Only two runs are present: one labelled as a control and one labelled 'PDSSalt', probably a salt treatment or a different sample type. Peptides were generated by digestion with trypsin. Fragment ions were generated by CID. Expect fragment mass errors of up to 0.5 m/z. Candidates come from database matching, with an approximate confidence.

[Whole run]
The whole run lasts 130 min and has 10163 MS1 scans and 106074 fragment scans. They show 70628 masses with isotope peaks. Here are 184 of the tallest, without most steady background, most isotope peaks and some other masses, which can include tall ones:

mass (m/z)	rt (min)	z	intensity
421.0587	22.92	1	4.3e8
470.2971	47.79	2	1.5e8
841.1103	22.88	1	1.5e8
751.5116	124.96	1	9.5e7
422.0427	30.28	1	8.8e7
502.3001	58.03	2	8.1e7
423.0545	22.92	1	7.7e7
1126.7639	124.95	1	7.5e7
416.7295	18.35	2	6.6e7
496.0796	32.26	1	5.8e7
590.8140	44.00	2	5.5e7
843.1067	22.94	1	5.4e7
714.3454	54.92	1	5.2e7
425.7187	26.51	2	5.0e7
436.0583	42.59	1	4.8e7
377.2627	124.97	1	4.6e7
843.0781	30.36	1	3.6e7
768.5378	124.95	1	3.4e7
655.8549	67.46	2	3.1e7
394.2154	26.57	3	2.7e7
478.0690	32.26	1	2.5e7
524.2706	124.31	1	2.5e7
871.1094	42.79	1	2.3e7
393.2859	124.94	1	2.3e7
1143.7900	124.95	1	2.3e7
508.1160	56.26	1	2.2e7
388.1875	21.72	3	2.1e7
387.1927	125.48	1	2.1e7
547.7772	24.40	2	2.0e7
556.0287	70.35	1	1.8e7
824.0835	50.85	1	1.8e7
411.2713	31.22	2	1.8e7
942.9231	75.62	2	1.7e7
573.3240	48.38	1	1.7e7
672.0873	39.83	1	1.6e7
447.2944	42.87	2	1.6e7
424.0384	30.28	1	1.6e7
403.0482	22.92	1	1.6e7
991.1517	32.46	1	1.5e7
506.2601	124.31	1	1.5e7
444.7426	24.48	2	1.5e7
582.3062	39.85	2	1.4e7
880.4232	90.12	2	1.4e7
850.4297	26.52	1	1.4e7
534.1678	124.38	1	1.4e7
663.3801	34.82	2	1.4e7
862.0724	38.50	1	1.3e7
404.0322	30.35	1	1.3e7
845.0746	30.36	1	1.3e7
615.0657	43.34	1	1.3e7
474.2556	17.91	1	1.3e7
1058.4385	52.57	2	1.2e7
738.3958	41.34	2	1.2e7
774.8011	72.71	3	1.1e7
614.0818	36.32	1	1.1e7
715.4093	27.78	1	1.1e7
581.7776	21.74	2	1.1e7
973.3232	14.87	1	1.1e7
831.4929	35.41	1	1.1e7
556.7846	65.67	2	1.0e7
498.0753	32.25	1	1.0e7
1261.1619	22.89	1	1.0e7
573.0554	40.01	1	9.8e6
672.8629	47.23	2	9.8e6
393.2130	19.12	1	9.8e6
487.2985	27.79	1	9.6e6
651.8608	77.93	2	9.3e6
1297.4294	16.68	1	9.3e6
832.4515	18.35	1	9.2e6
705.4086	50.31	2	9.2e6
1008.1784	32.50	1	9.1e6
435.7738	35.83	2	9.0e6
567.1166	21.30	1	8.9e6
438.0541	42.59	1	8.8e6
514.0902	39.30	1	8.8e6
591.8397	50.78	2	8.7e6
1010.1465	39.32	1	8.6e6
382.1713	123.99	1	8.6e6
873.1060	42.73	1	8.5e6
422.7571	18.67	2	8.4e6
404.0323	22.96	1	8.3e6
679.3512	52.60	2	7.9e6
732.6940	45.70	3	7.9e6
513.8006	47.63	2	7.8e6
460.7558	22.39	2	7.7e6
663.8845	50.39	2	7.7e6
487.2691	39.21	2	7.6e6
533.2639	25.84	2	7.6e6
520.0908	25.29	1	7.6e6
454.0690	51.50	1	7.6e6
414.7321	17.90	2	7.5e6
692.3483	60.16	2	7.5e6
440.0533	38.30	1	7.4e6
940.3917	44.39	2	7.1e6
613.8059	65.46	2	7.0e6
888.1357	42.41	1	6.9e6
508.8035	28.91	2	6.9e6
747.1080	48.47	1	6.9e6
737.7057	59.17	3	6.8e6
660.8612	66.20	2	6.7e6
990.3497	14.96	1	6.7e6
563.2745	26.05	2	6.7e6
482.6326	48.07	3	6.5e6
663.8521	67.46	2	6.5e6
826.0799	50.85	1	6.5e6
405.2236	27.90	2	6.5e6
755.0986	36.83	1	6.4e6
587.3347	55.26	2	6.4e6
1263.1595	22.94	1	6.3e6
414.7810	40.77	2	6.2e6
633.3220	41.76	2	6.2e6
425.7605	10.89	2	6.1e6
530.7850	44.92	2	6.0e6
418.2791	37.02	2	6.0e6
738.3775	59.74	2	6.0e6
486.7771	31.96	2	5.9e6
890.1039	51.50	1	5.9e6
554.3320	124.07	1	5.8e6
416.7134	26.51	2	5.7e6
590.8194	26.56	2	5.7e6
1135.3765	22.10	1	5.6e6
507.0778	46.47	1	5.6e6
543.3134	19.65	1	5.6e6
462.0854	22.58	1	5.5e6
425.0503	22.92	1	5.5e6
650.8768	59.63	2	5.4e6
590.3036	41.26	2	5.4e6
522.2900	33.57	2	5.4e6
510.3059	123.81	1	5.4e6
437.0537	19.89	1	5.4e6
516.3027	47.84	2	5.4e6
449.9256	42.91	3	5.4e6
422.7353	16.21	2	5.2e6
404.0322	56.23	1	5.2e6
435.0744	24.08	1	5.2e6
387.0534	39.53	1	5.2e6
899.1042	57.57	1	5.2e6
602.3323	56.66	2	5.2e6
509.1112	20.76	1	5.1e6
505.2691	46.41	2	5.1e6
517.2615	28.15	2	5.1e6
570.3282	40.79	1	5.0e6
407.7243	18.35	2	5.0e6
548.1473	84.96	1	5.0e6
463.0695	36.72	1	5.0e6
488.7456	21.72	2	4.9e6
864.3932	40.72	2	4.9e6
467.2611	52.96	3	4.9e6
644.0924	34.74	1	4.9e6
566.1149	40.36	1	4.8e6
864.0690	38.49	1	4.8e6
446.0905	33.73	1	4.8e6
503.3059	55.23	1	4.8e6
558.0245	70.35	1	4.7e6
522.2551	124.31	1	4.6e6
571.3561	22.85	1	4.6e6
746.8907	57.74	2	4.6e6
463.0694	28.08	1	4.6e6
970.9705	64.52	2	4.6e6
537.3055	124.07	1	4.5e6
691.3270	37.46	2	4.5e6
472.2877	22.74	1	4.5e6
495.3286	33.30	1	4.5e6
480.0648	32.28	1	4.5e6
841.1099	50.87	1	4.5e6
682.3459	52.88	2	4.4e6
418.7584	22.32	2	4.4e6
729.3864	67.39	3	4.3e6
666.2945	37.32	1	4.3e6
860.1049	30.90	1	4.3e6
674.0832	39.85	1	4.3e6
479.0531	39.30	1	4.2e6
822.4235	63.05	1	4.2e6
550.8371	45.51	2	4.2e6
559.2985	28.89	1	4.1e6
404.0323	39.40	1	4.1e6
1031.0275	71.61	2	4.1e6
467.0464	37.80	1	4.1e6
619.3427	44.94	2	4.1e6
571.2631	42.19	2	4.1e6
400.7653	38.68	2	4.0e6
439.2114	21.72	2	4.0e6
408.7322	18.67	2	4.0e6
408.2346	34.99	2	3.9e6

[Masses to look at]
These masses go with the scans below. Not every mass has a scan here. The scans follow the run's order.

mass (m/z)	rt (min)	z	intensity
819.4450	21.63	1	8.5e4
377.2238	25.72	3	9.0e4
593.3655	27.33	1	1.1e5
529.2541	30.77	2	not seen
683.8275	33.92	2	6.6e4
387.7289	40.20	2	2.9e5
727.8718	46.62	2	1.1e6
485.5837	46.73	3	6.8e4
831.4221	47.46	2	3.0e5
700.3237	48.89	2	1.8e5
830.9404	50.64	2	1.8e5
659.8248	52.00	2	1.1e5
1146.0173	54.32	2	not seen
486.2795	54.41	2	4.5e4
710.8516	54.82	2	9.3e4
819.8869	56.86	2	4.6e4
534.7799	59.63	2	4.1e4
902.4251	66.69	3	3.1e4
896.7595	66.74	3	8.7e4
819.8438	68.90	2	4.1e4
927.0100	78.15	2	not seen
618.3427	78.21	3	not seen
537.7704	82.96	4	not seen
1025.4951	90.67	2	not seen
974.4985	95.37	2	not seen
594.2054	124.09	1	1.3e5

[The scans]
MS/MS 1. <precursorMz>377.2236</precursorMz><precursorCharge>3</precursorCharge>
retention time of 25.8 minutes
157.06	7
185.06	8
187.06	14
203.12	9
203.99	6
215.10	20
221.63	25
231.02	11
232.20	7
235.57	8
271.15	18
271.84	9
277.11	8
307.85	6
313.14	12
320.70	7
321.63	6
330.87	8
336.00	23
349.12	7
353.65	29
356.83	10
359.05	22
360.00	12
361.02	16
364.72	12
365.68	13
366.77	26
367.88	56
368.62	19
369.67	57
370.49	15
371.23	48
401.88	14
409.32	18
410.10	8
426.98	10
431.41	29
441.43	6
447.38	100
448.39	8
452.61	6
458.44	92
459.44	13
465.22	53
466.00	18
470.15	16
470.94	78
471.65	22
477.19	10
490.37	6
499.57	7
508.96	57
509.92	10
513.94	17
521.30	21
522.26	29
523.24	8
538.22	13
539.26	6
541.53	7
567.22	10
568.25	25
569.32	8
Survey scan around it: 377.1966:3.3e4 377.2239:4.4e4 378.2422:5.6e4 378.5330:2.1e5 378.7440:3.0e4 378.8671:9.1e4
Explained peaks: no assignments
What it could be: unidentified

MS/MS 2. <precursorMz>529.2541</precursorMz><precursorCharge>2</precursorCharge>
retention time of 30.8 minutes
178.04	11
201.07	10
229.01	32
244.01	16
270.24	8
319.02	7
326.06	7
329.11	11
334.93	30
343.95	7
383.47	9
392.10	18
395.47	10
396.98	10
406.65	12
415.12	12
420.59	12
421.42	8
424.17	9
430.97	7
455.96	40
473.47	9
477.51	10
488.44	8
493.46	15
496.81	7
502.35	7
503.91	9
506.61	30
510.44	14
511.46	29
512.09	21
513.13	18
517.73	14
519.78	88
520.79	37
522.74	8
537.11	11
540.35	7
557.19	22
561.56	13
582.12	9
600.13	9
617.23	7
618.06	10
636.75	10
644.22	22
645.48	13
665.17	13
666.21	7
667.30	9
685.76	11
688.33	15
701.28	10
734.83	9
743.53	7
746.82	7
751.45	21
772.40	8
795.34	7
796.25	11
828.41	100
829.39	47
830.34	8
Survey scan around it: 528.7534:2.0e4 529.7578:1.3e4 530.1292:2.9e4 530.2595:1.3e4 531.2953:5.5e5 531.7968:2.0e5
Explained peaks:
537.11: y4
665.17: y5 +Q
828.41: y6 +Y
229.01: b2 +VE
392.10: b3 +Y
667.30: b5 +QF
795.34: b6 +Q
244.01: y2-H2O
201.07: a2
519.78: p-H2O++
666.21: y5 M+1
829.39: y6 M+1
What it could be: {"VEYQFQDK via the M+1 peak": "95%"}

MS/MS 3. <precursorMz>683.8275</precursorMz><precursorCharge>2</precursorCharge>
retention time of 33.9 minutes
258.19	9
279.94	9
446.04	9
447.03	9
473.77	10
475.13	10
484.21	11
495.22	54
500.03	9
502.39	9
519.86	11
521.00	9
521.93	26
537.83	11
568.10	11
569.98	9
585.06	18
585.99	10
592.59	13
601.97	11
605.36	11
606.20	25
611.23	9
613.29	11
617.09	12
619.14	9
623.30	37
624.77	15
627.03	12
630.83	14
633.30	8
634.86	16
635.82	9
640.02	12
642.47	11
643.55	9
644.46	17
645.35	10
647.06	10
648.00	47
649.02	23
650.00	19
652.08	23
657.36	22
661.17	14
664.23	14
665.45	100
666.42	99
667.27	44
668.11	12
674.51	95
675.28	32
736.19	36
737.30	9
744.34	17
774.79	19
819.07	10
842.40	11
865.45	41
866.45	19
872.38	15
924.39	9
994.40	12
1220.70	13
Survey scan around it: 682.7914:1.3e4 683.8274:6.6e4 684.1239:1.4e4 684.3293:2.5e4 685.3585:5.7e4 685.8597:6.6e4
Explained peaks:
495.22: y4
623.30: y5 +Q
736.19: y6 +I
865.45: y7 +E
994.40: y8 +E
744.34: b7
872.38: b8 +Q
605.36: y5-H2O
484.21: b5-H2O
613.29: b6-H2O
258.19: a3 or y2-NH3
674.51: p-H2O++
737.30: y6 M+1
866.45: y7 M+1
What it could be: {"LGDSEEIQGYQK": "99%"}

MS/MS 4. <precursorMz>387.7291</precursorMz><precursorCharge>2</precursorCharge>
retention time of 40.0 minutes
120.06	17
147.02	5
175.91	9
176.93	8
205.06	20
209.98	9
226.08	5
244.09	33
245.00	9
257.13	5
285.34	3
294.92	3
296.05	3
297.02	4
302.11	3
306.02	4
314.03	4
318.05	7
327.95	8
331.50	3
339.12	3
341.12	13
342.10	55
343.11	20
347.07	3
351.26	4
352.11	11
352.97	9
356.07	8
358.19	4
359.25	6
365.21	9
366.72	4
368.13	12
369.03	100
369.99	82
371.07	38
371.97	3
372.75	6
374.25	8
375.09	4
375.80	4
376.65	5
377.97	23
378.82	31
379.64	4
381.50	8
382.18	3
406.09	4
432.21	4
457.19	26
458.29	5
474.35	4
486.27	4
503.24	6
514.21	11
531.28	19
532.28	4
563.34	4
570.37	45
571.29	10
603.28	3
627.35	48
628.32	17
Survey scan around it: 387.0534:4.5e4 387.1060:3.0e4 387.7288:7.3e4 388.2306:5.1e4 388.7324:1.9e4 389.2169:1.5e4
Explained peaks:
147.02: y1 +K
244.09: y2 +P
457.19: y4 +NV
570.37: y5 +I
627.35: y6 +G
205.06: b2 +FG
432.21: b4 +IN
531.28: b5 +V
628.32: b6 +P
226.08: y2-H2O
514.21: b5-NH3
503.24: a5
378.82: p-H2O++
458.29: y4 M+1
532.28: b5 M+1
571.29: y5 M+1
What it could be: {"FGINVPK": "98%"}

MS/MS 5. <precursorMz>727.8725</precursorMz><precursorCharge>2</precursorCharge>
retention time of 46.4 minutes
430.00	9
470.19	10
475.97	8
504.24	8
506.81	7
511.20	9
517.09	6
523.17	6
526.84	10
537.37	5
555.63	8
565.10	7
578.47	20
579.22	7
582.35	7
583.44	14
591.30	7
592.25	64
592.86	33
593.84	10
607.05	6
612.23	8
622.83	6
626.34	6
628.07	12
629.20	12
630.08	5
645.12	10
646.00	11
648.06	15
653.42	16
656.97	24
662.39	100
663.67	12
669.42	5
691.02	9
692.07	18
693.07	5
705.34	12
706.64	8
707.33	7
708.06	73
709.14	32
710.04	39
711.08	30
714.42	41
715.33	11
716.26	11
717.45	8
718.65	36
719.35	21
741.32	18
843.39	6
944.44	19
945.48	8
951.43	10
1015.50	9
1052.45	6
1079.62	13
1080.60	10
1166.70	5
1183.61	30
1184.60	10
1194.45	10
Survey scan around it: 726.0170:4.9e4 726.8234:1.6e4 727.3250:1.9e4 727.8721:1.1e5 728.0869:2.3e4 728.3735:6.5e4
Explained peaks:
504.24: y4
714.42: y6 +PL
843.39: y7 +E
944.44: y8 +T
1015.50: y9 +A
1183.61: y11 +PA
592.25: y11++
656.97: y12++ +E
511.20: b6
612.23: b7 +T
741.32: b8 +E
951.43: b10 +PL
1079.62: b11 +K
1194.45: b12 +D
662.39: b13++ +E
718.65: p-H2O++
715.33: y6 M+1
945.48: y8 M+1
1080.60: b11 M+1
1184.60: y11 M+1
What it could be: {"AAEPAATEPLKDEL": "99%"}

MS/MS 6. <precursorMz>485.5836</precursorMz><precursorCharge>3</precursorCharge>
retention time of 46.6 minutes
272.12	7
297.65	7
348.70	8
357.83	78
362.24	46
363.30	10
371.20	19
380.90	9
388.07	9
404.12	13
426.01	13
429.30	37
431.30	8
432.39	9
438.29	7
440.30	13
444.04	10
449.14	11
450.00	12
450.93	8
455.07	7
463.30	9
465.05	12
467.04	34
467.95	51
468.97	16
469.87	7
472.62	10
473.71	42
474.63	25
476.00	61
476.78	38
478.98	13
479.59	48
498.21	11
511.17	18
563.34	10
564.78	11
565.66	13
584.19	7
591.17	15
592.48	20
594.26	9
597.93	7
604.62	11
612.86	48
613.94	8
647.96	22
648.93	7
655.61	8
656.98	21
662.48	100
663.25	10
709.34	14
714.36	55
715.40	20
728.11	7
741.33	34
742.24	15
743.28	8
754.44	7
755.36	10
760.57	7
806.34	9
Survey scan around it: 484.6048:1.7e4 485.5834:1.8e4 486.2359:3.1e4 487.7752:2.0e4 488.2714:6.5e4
The same neutral mass as scan 5, in a different charge state and at about the same time. Shared peaks include scan 5's b6, b8, b13++, y6, y11++ and y12++.
Explained peaks:
714.36: y6
357.83: y6++
472.62: y8++ +TE
592.48: y11++ +PAA
656.98: y12++ +E
272.12: b3 +AAE
440.30: b5 +PA
511.17: b6 +A
741.33: b8 +TE
371.20: b8++
476.00: b10++ +PL
597.93: b12++ +KD
662.48: b13++ +E
297.65: b7-H2O++
362.24: b8-H2O++
479.59: p-H2O+++
715.40: y6 M+1
742.24: b8 M+1
What it could be: {"AAEPAATEPLKDEL": "99%"}

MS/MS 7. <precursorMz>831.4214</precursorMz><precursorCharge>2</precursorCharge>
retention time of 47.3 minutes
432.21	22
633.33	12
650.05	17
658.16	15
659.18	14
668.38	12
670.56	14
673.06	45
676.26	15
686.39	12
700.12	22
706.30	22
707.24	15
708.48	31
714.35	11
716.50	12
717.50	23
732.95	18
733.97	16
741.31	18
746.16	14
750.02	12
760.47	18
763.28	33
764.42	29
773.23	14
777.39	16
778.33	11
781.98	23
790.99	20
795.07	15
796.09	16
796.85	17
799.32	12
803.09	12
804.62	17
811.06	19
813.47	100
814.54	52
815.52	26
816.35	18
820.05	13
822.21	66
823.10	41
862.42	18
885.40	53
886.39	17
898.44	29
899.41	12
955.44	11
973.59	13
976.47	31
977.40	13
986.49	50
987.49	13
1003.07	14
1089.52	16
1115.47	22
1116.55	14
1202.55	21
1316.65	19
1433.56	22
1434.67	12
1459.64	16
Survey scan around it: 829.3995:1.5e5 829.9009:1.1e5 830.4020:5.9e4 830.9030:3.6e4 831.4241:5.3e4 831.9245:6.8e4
Explained peaks:
432.21: y4
885.40: y8
986.49: y9 +T
1115.47: y10 +E
1202.55: y11 +S
1316.65: y12 +N
708.48: y13++ +V
676.26: b6
777.39: b7 +T
822.21: p-H2O++
886.39: y8 M+1
987.49: y9 M+1
1116.55: y10 M+1
What it could be: {"FVVNSETPQEVEVGK": "99%"}

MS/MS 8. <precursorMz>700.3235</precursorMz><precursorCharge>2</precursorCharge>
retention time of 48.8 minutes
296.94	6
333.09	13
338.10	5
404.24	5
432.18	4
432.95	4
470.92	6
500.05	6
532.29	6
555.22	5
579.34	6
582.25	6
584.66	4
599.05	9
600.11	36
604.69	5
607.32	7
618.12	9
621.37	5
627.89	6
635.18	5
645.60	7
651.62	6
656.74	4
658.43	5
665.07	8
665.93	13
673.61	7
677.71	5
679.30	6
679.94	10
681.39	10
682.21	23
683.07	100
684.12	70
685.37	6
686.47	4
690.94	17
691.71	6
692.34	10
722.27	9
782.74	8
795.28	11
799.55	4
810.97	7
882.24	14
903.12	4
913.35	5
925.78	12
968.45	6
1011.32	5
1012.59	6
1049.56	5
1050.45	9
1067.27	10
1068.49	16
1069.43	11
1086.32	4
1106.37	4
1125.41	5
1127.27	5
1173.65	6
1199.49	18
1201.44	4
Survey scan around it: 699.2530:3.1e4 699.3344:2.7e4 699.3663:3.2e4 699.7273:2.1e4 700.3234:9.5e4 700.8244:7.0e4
Explained peaks:
333.09: y3 +GEK
432.18: y4 +V
579.34: y5 +F
795.28: y7 +SE
882.24: y8 +S
1011.32: y9 +E
1068.49: y10 +G
1199.49: y11 +M
600.11: y11++
656.74: y12++ +L
692.34: b7
968.45: b9 +EF
1067.27: b10 +V
500.05: b5-H2O
1106.37: b11-H2O
1069.43: y10 M+1
What it could be: {"SLMGESSEFVGEK": "99%"}

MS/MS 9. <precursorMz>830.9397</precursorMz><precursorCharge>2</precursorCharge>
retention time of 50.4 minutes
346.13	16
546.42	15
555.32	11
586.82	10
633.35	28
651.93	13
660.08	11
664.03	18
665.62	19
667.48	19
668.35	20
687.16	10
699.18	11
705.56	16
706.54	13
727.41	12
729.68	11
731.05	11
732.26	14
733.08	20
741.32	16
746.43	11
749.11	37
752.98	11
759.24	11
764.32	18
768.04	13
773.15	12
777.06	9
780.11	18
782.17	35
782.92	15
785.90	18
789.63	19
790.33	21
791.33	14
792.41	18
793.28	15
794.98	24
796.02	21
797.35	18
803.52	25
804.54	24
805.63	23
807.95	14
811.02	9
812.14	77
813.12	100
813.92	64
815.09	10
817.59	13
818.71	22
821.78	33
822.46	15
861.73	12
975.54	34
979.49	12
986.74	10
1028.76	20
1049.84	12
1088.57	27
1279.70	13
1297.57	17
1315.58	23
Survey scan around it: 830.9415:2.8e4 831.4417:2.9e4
Explained peaks:
346.13: y3 +AQK
546.42: y5 +TV
633.35: y6 +S
746.43: y7 +I
975.54: y9 +ND
1088.57: y10 +L
1315.58: b13
555.32: b6-H2O
668.35: b7-H2O
1297.57: b13-H2O
821.78: p-H2O++
What it could be: {"AVEATTLNDISTVAQK": "99%"}

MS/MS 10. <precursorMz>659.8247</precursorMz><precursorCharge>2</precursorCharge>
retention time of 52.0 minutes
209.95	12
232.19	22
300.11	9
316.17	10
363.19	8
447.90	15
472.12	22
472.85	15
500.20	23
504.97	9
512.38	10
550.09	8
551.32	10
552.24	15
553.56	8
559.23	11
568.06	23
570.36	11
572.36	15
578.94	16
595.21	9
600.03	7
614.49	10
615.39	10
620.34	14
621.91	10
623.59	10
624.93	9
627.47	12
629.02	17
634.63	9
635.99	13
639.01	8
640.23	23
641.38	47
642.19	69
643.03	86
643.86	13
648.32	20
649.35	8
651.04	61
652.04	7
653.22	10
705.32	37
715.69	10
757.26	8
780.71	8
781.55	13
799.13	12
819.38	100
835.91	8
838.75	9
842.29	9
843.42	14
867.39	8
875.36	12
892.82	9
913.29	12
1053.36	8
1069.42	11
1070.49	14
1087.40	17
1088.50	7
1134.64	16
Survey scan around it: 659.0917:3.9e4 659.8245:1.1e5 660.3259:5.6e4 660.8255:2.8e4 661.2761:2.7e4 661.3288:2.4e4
Explained peaks:
232.19: y2 +GR
363.19: y3 +M
648.32: y6 +GDL
705.32: y7 +G
819.38: y8 +N
1134.64: y11 +DSL
568.06: y11++
300.11: b3 +ALD
500.20: b5 +SL
843.42: b9
1087.40: b11 +LM
1069.42: b11-H2O
1070.49: b11-NH3
651.04: p-H2O++
649.35: y6 M+1
1088.50: b11 M+1
What it could be: {"ALDSLNGGDLMGR": "99%"}

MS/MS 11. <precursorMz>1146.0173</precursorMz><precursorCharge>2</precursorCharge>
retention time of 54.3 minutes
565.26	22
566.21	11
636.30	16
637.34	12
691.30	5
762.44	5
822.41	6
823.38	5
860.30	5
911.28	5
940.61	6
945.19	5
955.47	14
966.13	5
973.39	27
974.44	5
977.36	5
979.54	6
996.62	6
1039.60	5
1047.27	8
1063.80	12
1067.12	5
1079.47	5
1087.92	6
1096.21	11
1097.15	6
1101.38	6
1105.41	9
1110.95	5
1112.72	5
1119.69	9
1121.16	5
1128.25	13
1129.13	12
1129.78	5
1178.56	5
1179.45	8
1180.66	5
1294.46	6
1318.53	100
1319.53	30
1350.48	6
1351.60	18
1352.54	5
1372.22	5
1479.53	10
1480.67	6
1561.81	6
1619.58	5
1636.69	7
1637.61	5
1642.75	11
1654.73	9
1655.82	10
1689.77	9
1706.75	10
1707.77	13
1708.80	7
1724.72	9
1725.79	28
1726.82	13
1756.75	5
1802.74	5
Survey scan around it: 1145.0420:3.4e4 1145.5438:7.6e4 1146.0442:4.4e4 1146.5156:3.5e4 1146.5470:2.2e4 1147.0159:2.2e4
Explained peaks:
691.30: y6
762.44: y7 +A
977.36: y9 +NT
1318.53: y12 +PED
1689.77: y15 +EEI
1802.74: y16 +I
966.13: y17++ +Q
860.30: b7
973.39: b8 +I
955.47: b8-H2O
974.44: b8 M+1
1319.53: y12 M+1
What it could be: {"TC(cam)VQIEEIPEDNTAGC(cam)DAIR": "90%"}

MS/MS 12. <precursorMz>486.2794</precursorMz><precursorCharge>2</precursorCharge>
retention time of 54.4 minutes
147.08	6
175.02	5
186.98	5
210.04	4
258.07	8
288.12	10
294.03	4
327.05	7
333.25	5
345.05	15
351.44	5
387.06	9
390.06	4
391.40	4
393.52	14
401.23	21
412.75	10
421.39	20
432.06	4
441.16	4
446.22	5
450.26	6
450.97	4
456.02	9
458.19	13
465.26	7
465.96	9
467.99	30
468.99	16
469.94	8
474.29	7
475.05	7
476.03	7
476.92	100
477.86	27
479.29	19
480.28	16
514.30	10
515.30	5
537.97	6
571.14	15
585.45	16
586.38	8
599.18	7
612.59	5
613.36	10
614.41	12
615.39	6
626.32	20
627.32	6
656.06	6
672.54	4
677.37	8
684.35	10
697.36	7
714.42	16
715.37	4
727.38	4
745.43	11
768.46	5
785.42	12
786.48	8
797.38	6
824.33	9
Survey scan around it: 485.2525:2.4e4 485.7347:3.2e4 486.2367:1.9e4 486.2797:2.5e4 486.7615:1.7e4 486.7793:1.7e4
Explained peaks:
175.02: y1 +R
288.12: y2 +L
401.23: y3 +L
514.30: y4 +L
585.45: y5 +A
714.42: y6 +E
785.42: y7 +A
186.98: b2 +DA
258.07: b3 +A
387.06: b4 +E
458.19: b5 +A
571.14: b6 +L
684.35: b7 +L
797.38: b8 +L
697.36: y6-NH3
768.46: y7-NH3
476.92: p-H2O++
515.30: y4 M+1
715.37: y6 M+1
786.48: y7 M+1
What it could be: {"DAAEALLLR": "99%"}

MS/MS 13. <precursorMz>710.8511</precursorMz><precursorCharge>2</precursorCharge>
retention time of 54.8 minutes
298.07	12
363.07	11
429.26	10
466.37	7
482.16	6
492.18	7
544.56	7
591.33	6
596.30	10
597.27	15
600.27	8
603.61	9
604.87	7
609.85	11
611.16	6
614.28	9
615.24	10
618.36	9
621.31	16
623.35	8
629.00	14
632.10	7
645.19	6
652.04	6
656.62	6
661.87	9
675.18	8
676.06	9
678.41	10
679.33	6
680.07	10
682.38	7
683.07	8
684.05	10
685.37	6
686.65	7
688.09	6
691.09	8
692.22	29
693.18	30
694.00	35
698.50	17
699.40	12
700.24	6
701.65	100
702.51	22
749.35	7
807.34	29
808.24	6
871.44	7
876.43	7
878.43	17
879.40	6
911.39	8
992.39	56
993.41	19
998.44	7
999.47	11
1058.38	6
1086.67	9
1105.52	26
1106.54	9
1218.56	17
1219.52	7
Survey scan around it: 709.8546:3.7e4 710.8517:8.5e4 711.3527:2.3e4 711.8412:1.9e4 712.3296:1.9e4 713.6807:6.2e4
Explained peaks:
363.07: y3 +SEK
492.18: y4 +E
621.31: y5 +E
807.34: y6 +W
878.43: y7 +A
992.39: y8 +N
1105.52: y9 +I
1218.56: y10 +L
609.85: y10++
429.26: b4
614.28: b6 +NA
1058.38: b9 +WEE
298.07: b3-H2O
596.30: b6-H2O
597.27: b6-NH3
911.39: b8-H2O
701.65: p-H2O++
808.24: y6 M+1
879.40: y7 M+1
993.41: y8 M+1
1106.54: y9 M+1
1219.52: y10 M+1
What it could be: {"TTLINAWEESEK": "99%"}

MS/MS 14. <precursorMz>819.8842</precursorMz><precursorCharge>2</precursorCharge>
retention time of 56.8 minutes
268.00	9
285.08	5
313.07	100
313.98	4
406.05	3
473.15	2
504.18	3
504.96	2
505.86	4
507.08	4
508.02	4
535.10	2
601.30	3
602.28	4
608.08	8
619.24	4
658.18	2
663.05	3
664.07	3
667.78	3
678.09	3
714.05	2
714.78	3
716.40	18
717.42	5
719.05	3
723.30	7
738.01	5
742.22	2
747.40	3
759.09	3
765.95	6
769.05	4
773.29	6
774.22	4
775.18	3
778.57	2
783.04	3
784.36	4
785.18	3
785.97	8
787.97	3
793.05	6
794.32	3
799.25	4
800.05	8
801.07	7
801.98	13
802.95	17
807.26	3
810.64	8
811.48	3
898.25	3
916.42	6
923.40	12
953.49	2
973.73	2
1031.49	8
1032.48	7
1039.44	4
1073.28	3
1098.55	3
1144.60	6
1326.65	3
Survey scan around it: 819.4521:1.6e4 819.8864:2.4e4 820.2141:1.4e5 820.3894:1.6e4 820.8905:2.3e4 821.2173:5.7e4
Explained peaks:
504.18: y4
619.24: y5 +D
716.40: y6 +P
916.42: y8 +VT
1031.49: y9 +D
1144.60: y10 +I
784.36: y13++ +MEY
723.30: b6
923.40: b8 +VT
601.30: y5-H2O
602.28: y5-NH3
794.32: a7
717.42: y6 M+1
What it could be: {"AMEYIDVTPDVETR": "99%"}

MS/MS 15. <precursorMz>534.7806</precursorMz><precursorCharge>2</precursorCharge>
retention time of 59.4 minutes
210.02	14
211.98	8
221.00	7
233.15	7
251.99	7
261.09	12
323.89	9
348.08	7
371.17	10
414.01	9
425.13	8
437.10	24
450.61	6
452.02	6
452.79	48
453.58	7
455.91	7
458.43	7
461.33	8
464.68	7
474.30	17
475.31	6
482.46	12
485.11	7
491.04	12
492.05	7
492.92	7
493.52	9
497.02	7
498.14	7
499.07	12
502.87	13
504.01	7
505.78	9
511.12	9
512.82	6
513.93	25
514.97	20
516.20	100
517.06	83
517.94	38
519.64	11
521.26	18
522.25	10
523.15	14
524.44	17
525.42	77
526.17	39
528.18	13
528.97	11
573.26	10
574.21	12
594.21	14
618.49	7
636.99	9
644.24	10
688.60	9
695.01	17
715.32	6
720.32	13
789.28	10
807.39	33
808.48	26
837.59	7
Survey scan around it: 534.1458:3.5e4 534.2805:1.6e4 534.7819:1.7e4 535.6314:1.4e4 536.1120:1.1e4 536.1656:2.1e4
Explained peaks:
474.30: y4
573.26: y5 +V
720.32: y6 +F
807.39: y7 +S
452.79: y8++ +P
261.09: b2 +YP
348.08: b3 +S
594.21: b5 +FV
233.15: a2
525.42: p-H2O++
526.17: p-NH3++
475.31: y4 M+1
What it could be: {"YPSFVDALR via the M+1 peak": "99%"}

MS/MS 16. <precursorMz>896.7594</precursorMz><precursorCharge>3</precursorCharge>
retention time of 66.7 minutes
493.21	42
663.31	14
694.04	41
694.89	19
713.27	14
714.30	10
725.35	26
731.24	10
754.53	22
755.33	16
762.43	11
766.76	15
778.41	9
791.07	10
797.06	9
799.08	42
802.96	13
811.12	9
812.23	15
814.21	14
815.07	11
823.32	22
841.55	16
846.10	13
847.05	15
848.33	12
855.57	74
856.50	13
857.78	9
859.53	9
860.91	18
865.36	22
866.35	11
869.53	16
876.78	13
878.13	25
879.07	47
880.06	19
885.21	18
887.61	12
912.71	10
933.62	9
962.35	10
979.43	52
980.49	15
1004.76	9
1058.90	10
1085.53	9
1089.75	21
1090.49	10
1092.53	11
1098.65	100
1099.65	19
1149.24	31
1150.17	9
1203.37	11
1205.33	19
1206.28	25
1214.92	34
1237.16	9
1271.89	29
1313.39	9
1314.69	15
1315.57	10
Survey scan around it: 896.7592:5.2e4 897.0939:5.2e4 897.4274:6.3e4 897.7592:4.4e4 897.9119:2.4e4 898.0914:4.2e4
Explained peaks:
663.31: y6
778.41: y7 +D
865.36: y8 +S
979.43: y9 +N
1092.53: y10 +I
885.21: y16++
933.62: y17++ +P
823.32: b7
725.35: b13++
799.08: b14++ +F
855.57: b15++ +I
1149.24: b21++
1214.92: b22++ +M
848.33: y8-NH3
962.35: y9-NH3
493.21: y4 or b4
1098.65: y20++ or b20++
866.35: y8 M+1
980.49: y9 M+1
What it could be: {"LLHEC(cam)GLPAEDVDFINSDGITMNK": "99%"}

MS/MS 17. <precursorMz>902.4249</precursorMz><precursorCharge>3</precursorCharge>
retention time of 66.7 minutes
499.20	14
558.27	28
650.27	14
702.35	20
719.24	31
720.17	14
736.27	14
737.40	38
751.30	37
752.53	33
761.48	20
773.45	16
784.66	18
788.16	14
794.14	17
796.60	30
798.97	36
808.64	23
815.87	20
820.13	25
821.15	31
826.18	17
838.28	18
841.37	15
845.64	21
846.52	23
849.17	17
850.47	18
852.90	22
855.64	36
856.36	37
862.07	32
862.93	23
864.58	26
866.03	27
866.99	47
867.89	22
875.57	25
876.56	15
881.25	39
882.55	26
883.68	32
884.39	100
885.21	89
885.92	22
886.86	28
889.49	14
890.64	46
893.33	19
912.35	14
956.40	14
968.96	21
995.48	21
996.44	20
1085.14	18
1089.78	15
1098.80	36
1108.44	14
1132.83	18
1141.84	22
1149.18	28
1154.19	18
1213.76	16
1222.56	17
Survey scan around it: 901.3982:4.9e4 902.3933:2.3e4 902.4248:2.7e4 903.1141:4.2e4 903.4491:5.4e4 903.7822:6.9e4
Explained peaks:
881.25: y8
995.48: y9 +N
1108.44: y10 +I
798.97: b14++
855.64: b15++ +I
912.35: b16++ +N
1098.80: b20++
1149.18: b21++ +T
1222.56: b22++ +M(ox)
What it could be: {"LLHEC(cam)GLPAEDVDFINSDGITM(ox)NK via the M+1 peak": "85%"}

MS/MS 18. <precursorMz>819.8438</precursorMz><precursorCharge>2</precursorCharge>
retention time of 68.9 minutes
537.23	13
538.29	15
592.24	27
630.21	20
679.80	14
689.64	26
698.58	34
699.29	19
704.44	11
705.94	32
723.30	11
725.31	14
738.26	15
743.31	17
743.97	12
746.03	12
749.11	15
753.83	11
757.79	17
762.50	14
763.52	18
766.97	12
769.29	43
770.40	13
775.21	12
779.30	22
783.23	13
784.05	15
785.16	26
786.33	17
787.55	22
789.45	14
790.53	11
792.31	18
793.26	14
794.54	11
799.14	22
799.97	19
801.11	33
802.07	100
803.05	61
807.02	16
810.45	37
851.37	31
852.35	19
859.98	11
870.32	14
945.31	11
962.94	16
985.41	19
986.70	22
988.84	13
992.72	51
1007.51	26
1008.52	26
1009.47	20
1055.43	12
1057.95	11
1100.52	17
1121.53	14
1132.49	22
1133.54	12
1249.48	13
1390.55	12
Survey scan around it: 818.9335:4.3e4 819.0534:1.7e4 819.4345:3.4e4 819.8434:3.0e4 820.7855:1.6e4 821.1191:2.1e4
Explained peaks:
592.24: y5
723.30: y6 +M
870.32: y7 +F
985.41: y8 +D
1132.49: y9 +F
1390.55: y11 +EE
769.29: b6
1249.48: b10
1100.52: b9-H2O
810.45: p-H2O++
770.40: b6 M+1
1133.54: y9 M+1
What it could be: {"FTEEFDFMAMNEK": "99%"}

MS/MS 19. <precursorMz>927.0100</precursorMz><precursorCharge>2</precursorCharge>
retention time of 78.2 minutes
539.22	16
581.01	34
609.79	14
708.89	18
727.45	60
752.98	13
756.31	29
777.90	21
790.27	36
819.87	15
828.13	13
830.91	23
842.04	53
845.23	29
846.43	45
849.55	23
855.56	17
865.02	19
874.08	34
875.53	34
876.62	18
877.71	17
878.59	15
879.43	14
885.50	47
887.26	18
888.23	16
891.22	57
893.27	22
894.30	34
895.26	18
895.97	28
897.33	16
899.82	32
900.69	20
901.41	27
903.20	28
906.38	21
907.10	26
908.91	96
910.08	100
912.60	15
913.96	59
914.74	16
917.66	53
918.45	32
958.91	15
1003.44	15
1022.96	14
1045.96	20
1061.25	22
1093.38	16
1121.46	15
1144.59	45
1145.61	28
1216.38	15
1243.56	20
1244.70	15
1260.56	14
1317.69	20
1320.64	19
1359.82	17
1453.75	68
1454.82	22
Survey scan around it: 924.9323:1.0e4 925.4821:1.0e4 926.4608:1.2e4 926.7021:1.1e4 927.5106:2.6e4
Explained peaks:
790.27: y7
903.20: y8 +L
1144.59: y10 +QL
1243.56: y11 +V
1453.75: y13 +PL
727.45: y13++
777.90: y14++ +T
842.04: y16++ +AG
1359.82: b14-H2O
917.66: p-H2O++
1145.61: y10 M+1
1244.70: y11 M+1
1454.82: y13 M+1
What it could be: {"VAAGTPLVQLLNLSDGER": "90%"}

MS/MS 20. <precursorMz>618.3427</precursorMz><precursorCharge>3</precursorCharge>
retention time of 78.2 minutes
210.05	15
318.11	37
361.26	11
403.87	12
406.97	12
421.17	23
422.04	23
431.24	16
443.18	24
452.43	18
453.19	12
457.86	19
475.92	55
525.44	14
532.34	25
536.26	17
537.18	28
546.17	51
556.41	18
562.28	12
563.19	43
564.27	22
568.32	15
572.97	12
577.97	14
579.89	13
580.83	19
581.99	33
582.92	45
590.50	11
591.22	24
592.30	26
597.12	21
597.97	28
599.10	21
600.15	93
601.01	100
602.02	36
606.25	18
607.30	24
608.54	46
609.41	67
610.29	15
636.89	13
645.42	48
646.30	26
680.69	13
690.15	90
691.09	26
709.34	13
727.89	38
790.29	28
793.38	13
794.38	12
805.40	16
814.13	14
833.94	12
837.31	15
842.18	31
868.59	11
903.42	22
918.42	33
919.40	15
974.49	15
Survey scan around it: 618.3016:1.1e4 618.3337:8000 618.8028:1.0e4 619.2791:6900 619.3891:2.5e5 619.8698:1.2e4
The same neutral mass as scan 19, in a different charge state and at about the same time. The peaks in common include that scan's y7, y8, y13++ and y16++.
Explained peaks:
361.26: y3 +GER
563.19: y5 +SD
790.29: y7 +NL
903.42: y8 +L
572.97: y10++ +QL
727.89: y13++ +PLV
842.18: y16++ +AGT
709.34: b8
837.31: b9 +Q
532.34: b11++ +LL
592.30: b7-H2O
475.92: b10++ or y4
What it could be: {"VAAGTPLVQLLNLSDGER": "99%"}

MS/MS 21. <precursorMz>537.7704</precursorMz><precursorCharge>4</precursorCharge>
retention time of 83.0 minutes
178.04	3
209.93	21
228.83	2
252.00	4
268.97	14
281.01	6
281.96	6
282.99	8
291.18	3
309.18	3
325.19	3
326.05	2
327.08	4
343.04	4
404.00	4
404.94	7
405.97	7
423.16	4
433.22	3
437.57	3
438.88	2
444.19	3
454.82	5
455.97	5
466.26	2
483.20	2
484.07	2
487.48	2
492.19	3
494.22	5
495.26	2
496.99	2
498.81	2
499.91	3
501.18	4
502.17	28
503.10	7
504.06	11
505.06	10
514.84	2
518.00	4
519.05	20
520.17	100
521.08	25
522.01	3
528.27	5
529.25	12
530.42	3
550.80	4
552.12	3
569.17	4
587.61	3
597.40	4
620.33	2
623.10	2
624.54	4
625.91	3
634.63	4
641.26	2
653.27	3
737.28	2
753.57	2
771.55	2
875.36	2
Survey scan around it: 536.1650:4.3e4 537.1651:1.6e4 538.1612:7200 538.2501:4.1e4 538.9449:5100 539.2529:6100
Explained peaks:
444.19: y4
550.80: y9++
624.54: y10++ +F
753.57: y12++ +EE
502.17: a5
What it could be: {"LDISTLEEFIHENYTAPR": "90%"}

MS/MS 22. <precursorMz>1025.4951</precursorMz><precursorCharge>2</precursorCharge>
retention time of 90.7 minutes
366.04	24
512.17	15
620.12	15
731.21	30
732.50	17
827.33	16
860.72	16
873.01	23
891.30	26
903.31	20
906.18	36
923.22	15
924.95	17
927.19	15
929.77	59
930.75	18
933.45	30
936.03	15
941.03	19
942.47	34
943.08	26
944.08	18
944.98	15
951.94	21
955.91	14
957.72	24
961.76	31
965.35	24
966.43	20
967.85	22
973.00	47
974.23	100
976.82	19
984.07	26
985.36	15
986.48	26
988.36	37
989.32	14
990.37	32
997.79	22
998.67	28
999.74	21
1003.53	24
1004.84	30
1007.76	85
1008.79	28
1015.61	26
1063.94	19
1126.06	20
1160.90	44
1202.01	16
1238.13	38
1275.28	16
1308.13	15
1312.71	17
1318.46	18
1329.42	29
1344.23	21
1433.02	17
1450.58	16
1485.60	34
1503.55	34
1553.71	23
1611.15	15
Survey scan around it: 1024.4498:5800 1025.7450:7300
Explained peaks: no assignments
What it could be: unassigned

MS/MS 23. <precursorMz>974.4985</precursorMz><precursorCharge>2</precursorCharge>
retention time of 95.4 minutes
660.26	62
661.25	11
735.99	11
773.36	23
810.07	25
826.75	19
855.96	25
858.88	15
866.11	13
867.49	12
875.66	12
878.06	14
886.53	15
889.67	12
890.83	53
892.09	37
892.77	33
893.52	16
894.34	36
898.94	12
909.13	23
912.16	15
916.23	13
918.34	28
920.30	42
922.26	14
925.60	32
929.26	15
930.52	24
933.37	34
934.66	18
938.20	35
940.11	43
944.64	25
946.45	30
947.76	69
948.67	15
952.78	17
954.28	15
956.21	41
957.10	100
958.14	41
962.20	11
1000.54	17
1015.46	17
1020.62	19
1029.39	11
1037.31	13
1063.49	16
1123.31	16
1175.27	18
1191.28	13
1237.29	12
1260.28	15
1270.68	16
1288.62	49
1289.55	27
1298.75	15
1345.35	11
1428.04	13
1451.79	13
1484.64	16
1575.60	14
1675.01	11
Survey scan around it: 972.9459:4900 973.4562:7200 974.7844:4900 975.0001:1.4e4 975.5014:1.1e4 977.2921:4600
Explained peaks:
660.26: y6
773.36: y7 +L
886.53: y8 +I
1015.46: y9 +E
1298.75: y12 +ALV
933.37: b8
1288.62: b11 +EIL
1270.68: b11-H2O
661.25: y6 M+1
1289.55: b11 M+1
What it could be: {"EYLDEALVEILGEEVAR": "90%"}

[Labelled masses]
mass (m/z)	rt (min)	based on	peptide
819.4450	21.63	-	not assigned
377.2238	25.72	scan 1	not assigned
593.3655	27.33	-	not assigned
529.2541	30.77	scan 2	VEYQFQDK via the M+1 peak
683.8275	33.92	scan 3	LGDSEEIQGYQK
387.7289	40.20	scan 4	FGINVPK
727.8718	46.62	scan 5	AAEPAATEPLKDEL
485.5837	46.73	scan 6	AAEPAATEPLKDEL
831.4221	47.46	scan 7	FVVNSETPQEVEVGK
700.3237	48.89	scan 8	SLMGESSEFVGEK
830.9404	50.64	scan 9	AVEATTLNDISTVAQK
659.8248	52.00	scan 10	ALDSLNGGDLMGR
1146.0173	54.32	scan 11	TC(cam)VQIEEIPEDNTAGC(cam)DAIR
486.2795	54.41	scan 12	DAAEALLLR
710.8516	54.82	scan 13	TTLINAWEESEK
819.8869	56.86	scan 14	AMEYIDVTPDVETR
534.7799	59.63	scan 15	YPSFVDALR via the M+1 peak
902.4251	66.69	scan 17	LLHEC(cam)GLPAEDVDFINSDGITM(ox)NK via the M+1 peak
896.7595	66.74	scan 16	LLHEC(cam)GLPAEDVDFINSDGITMNK
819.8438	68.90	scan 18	FTEEFDFMAMNEK
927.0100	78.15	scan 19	VAAGTPLVQLLNLSDGER
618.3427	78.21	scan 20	VAAGTPLVQLLNLSDGER
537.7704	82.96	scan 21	LDISTLEEFIHENYTAPR
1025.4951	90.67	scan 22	not assigned
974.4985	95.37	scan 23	EYLDEALVEILGEEVAR
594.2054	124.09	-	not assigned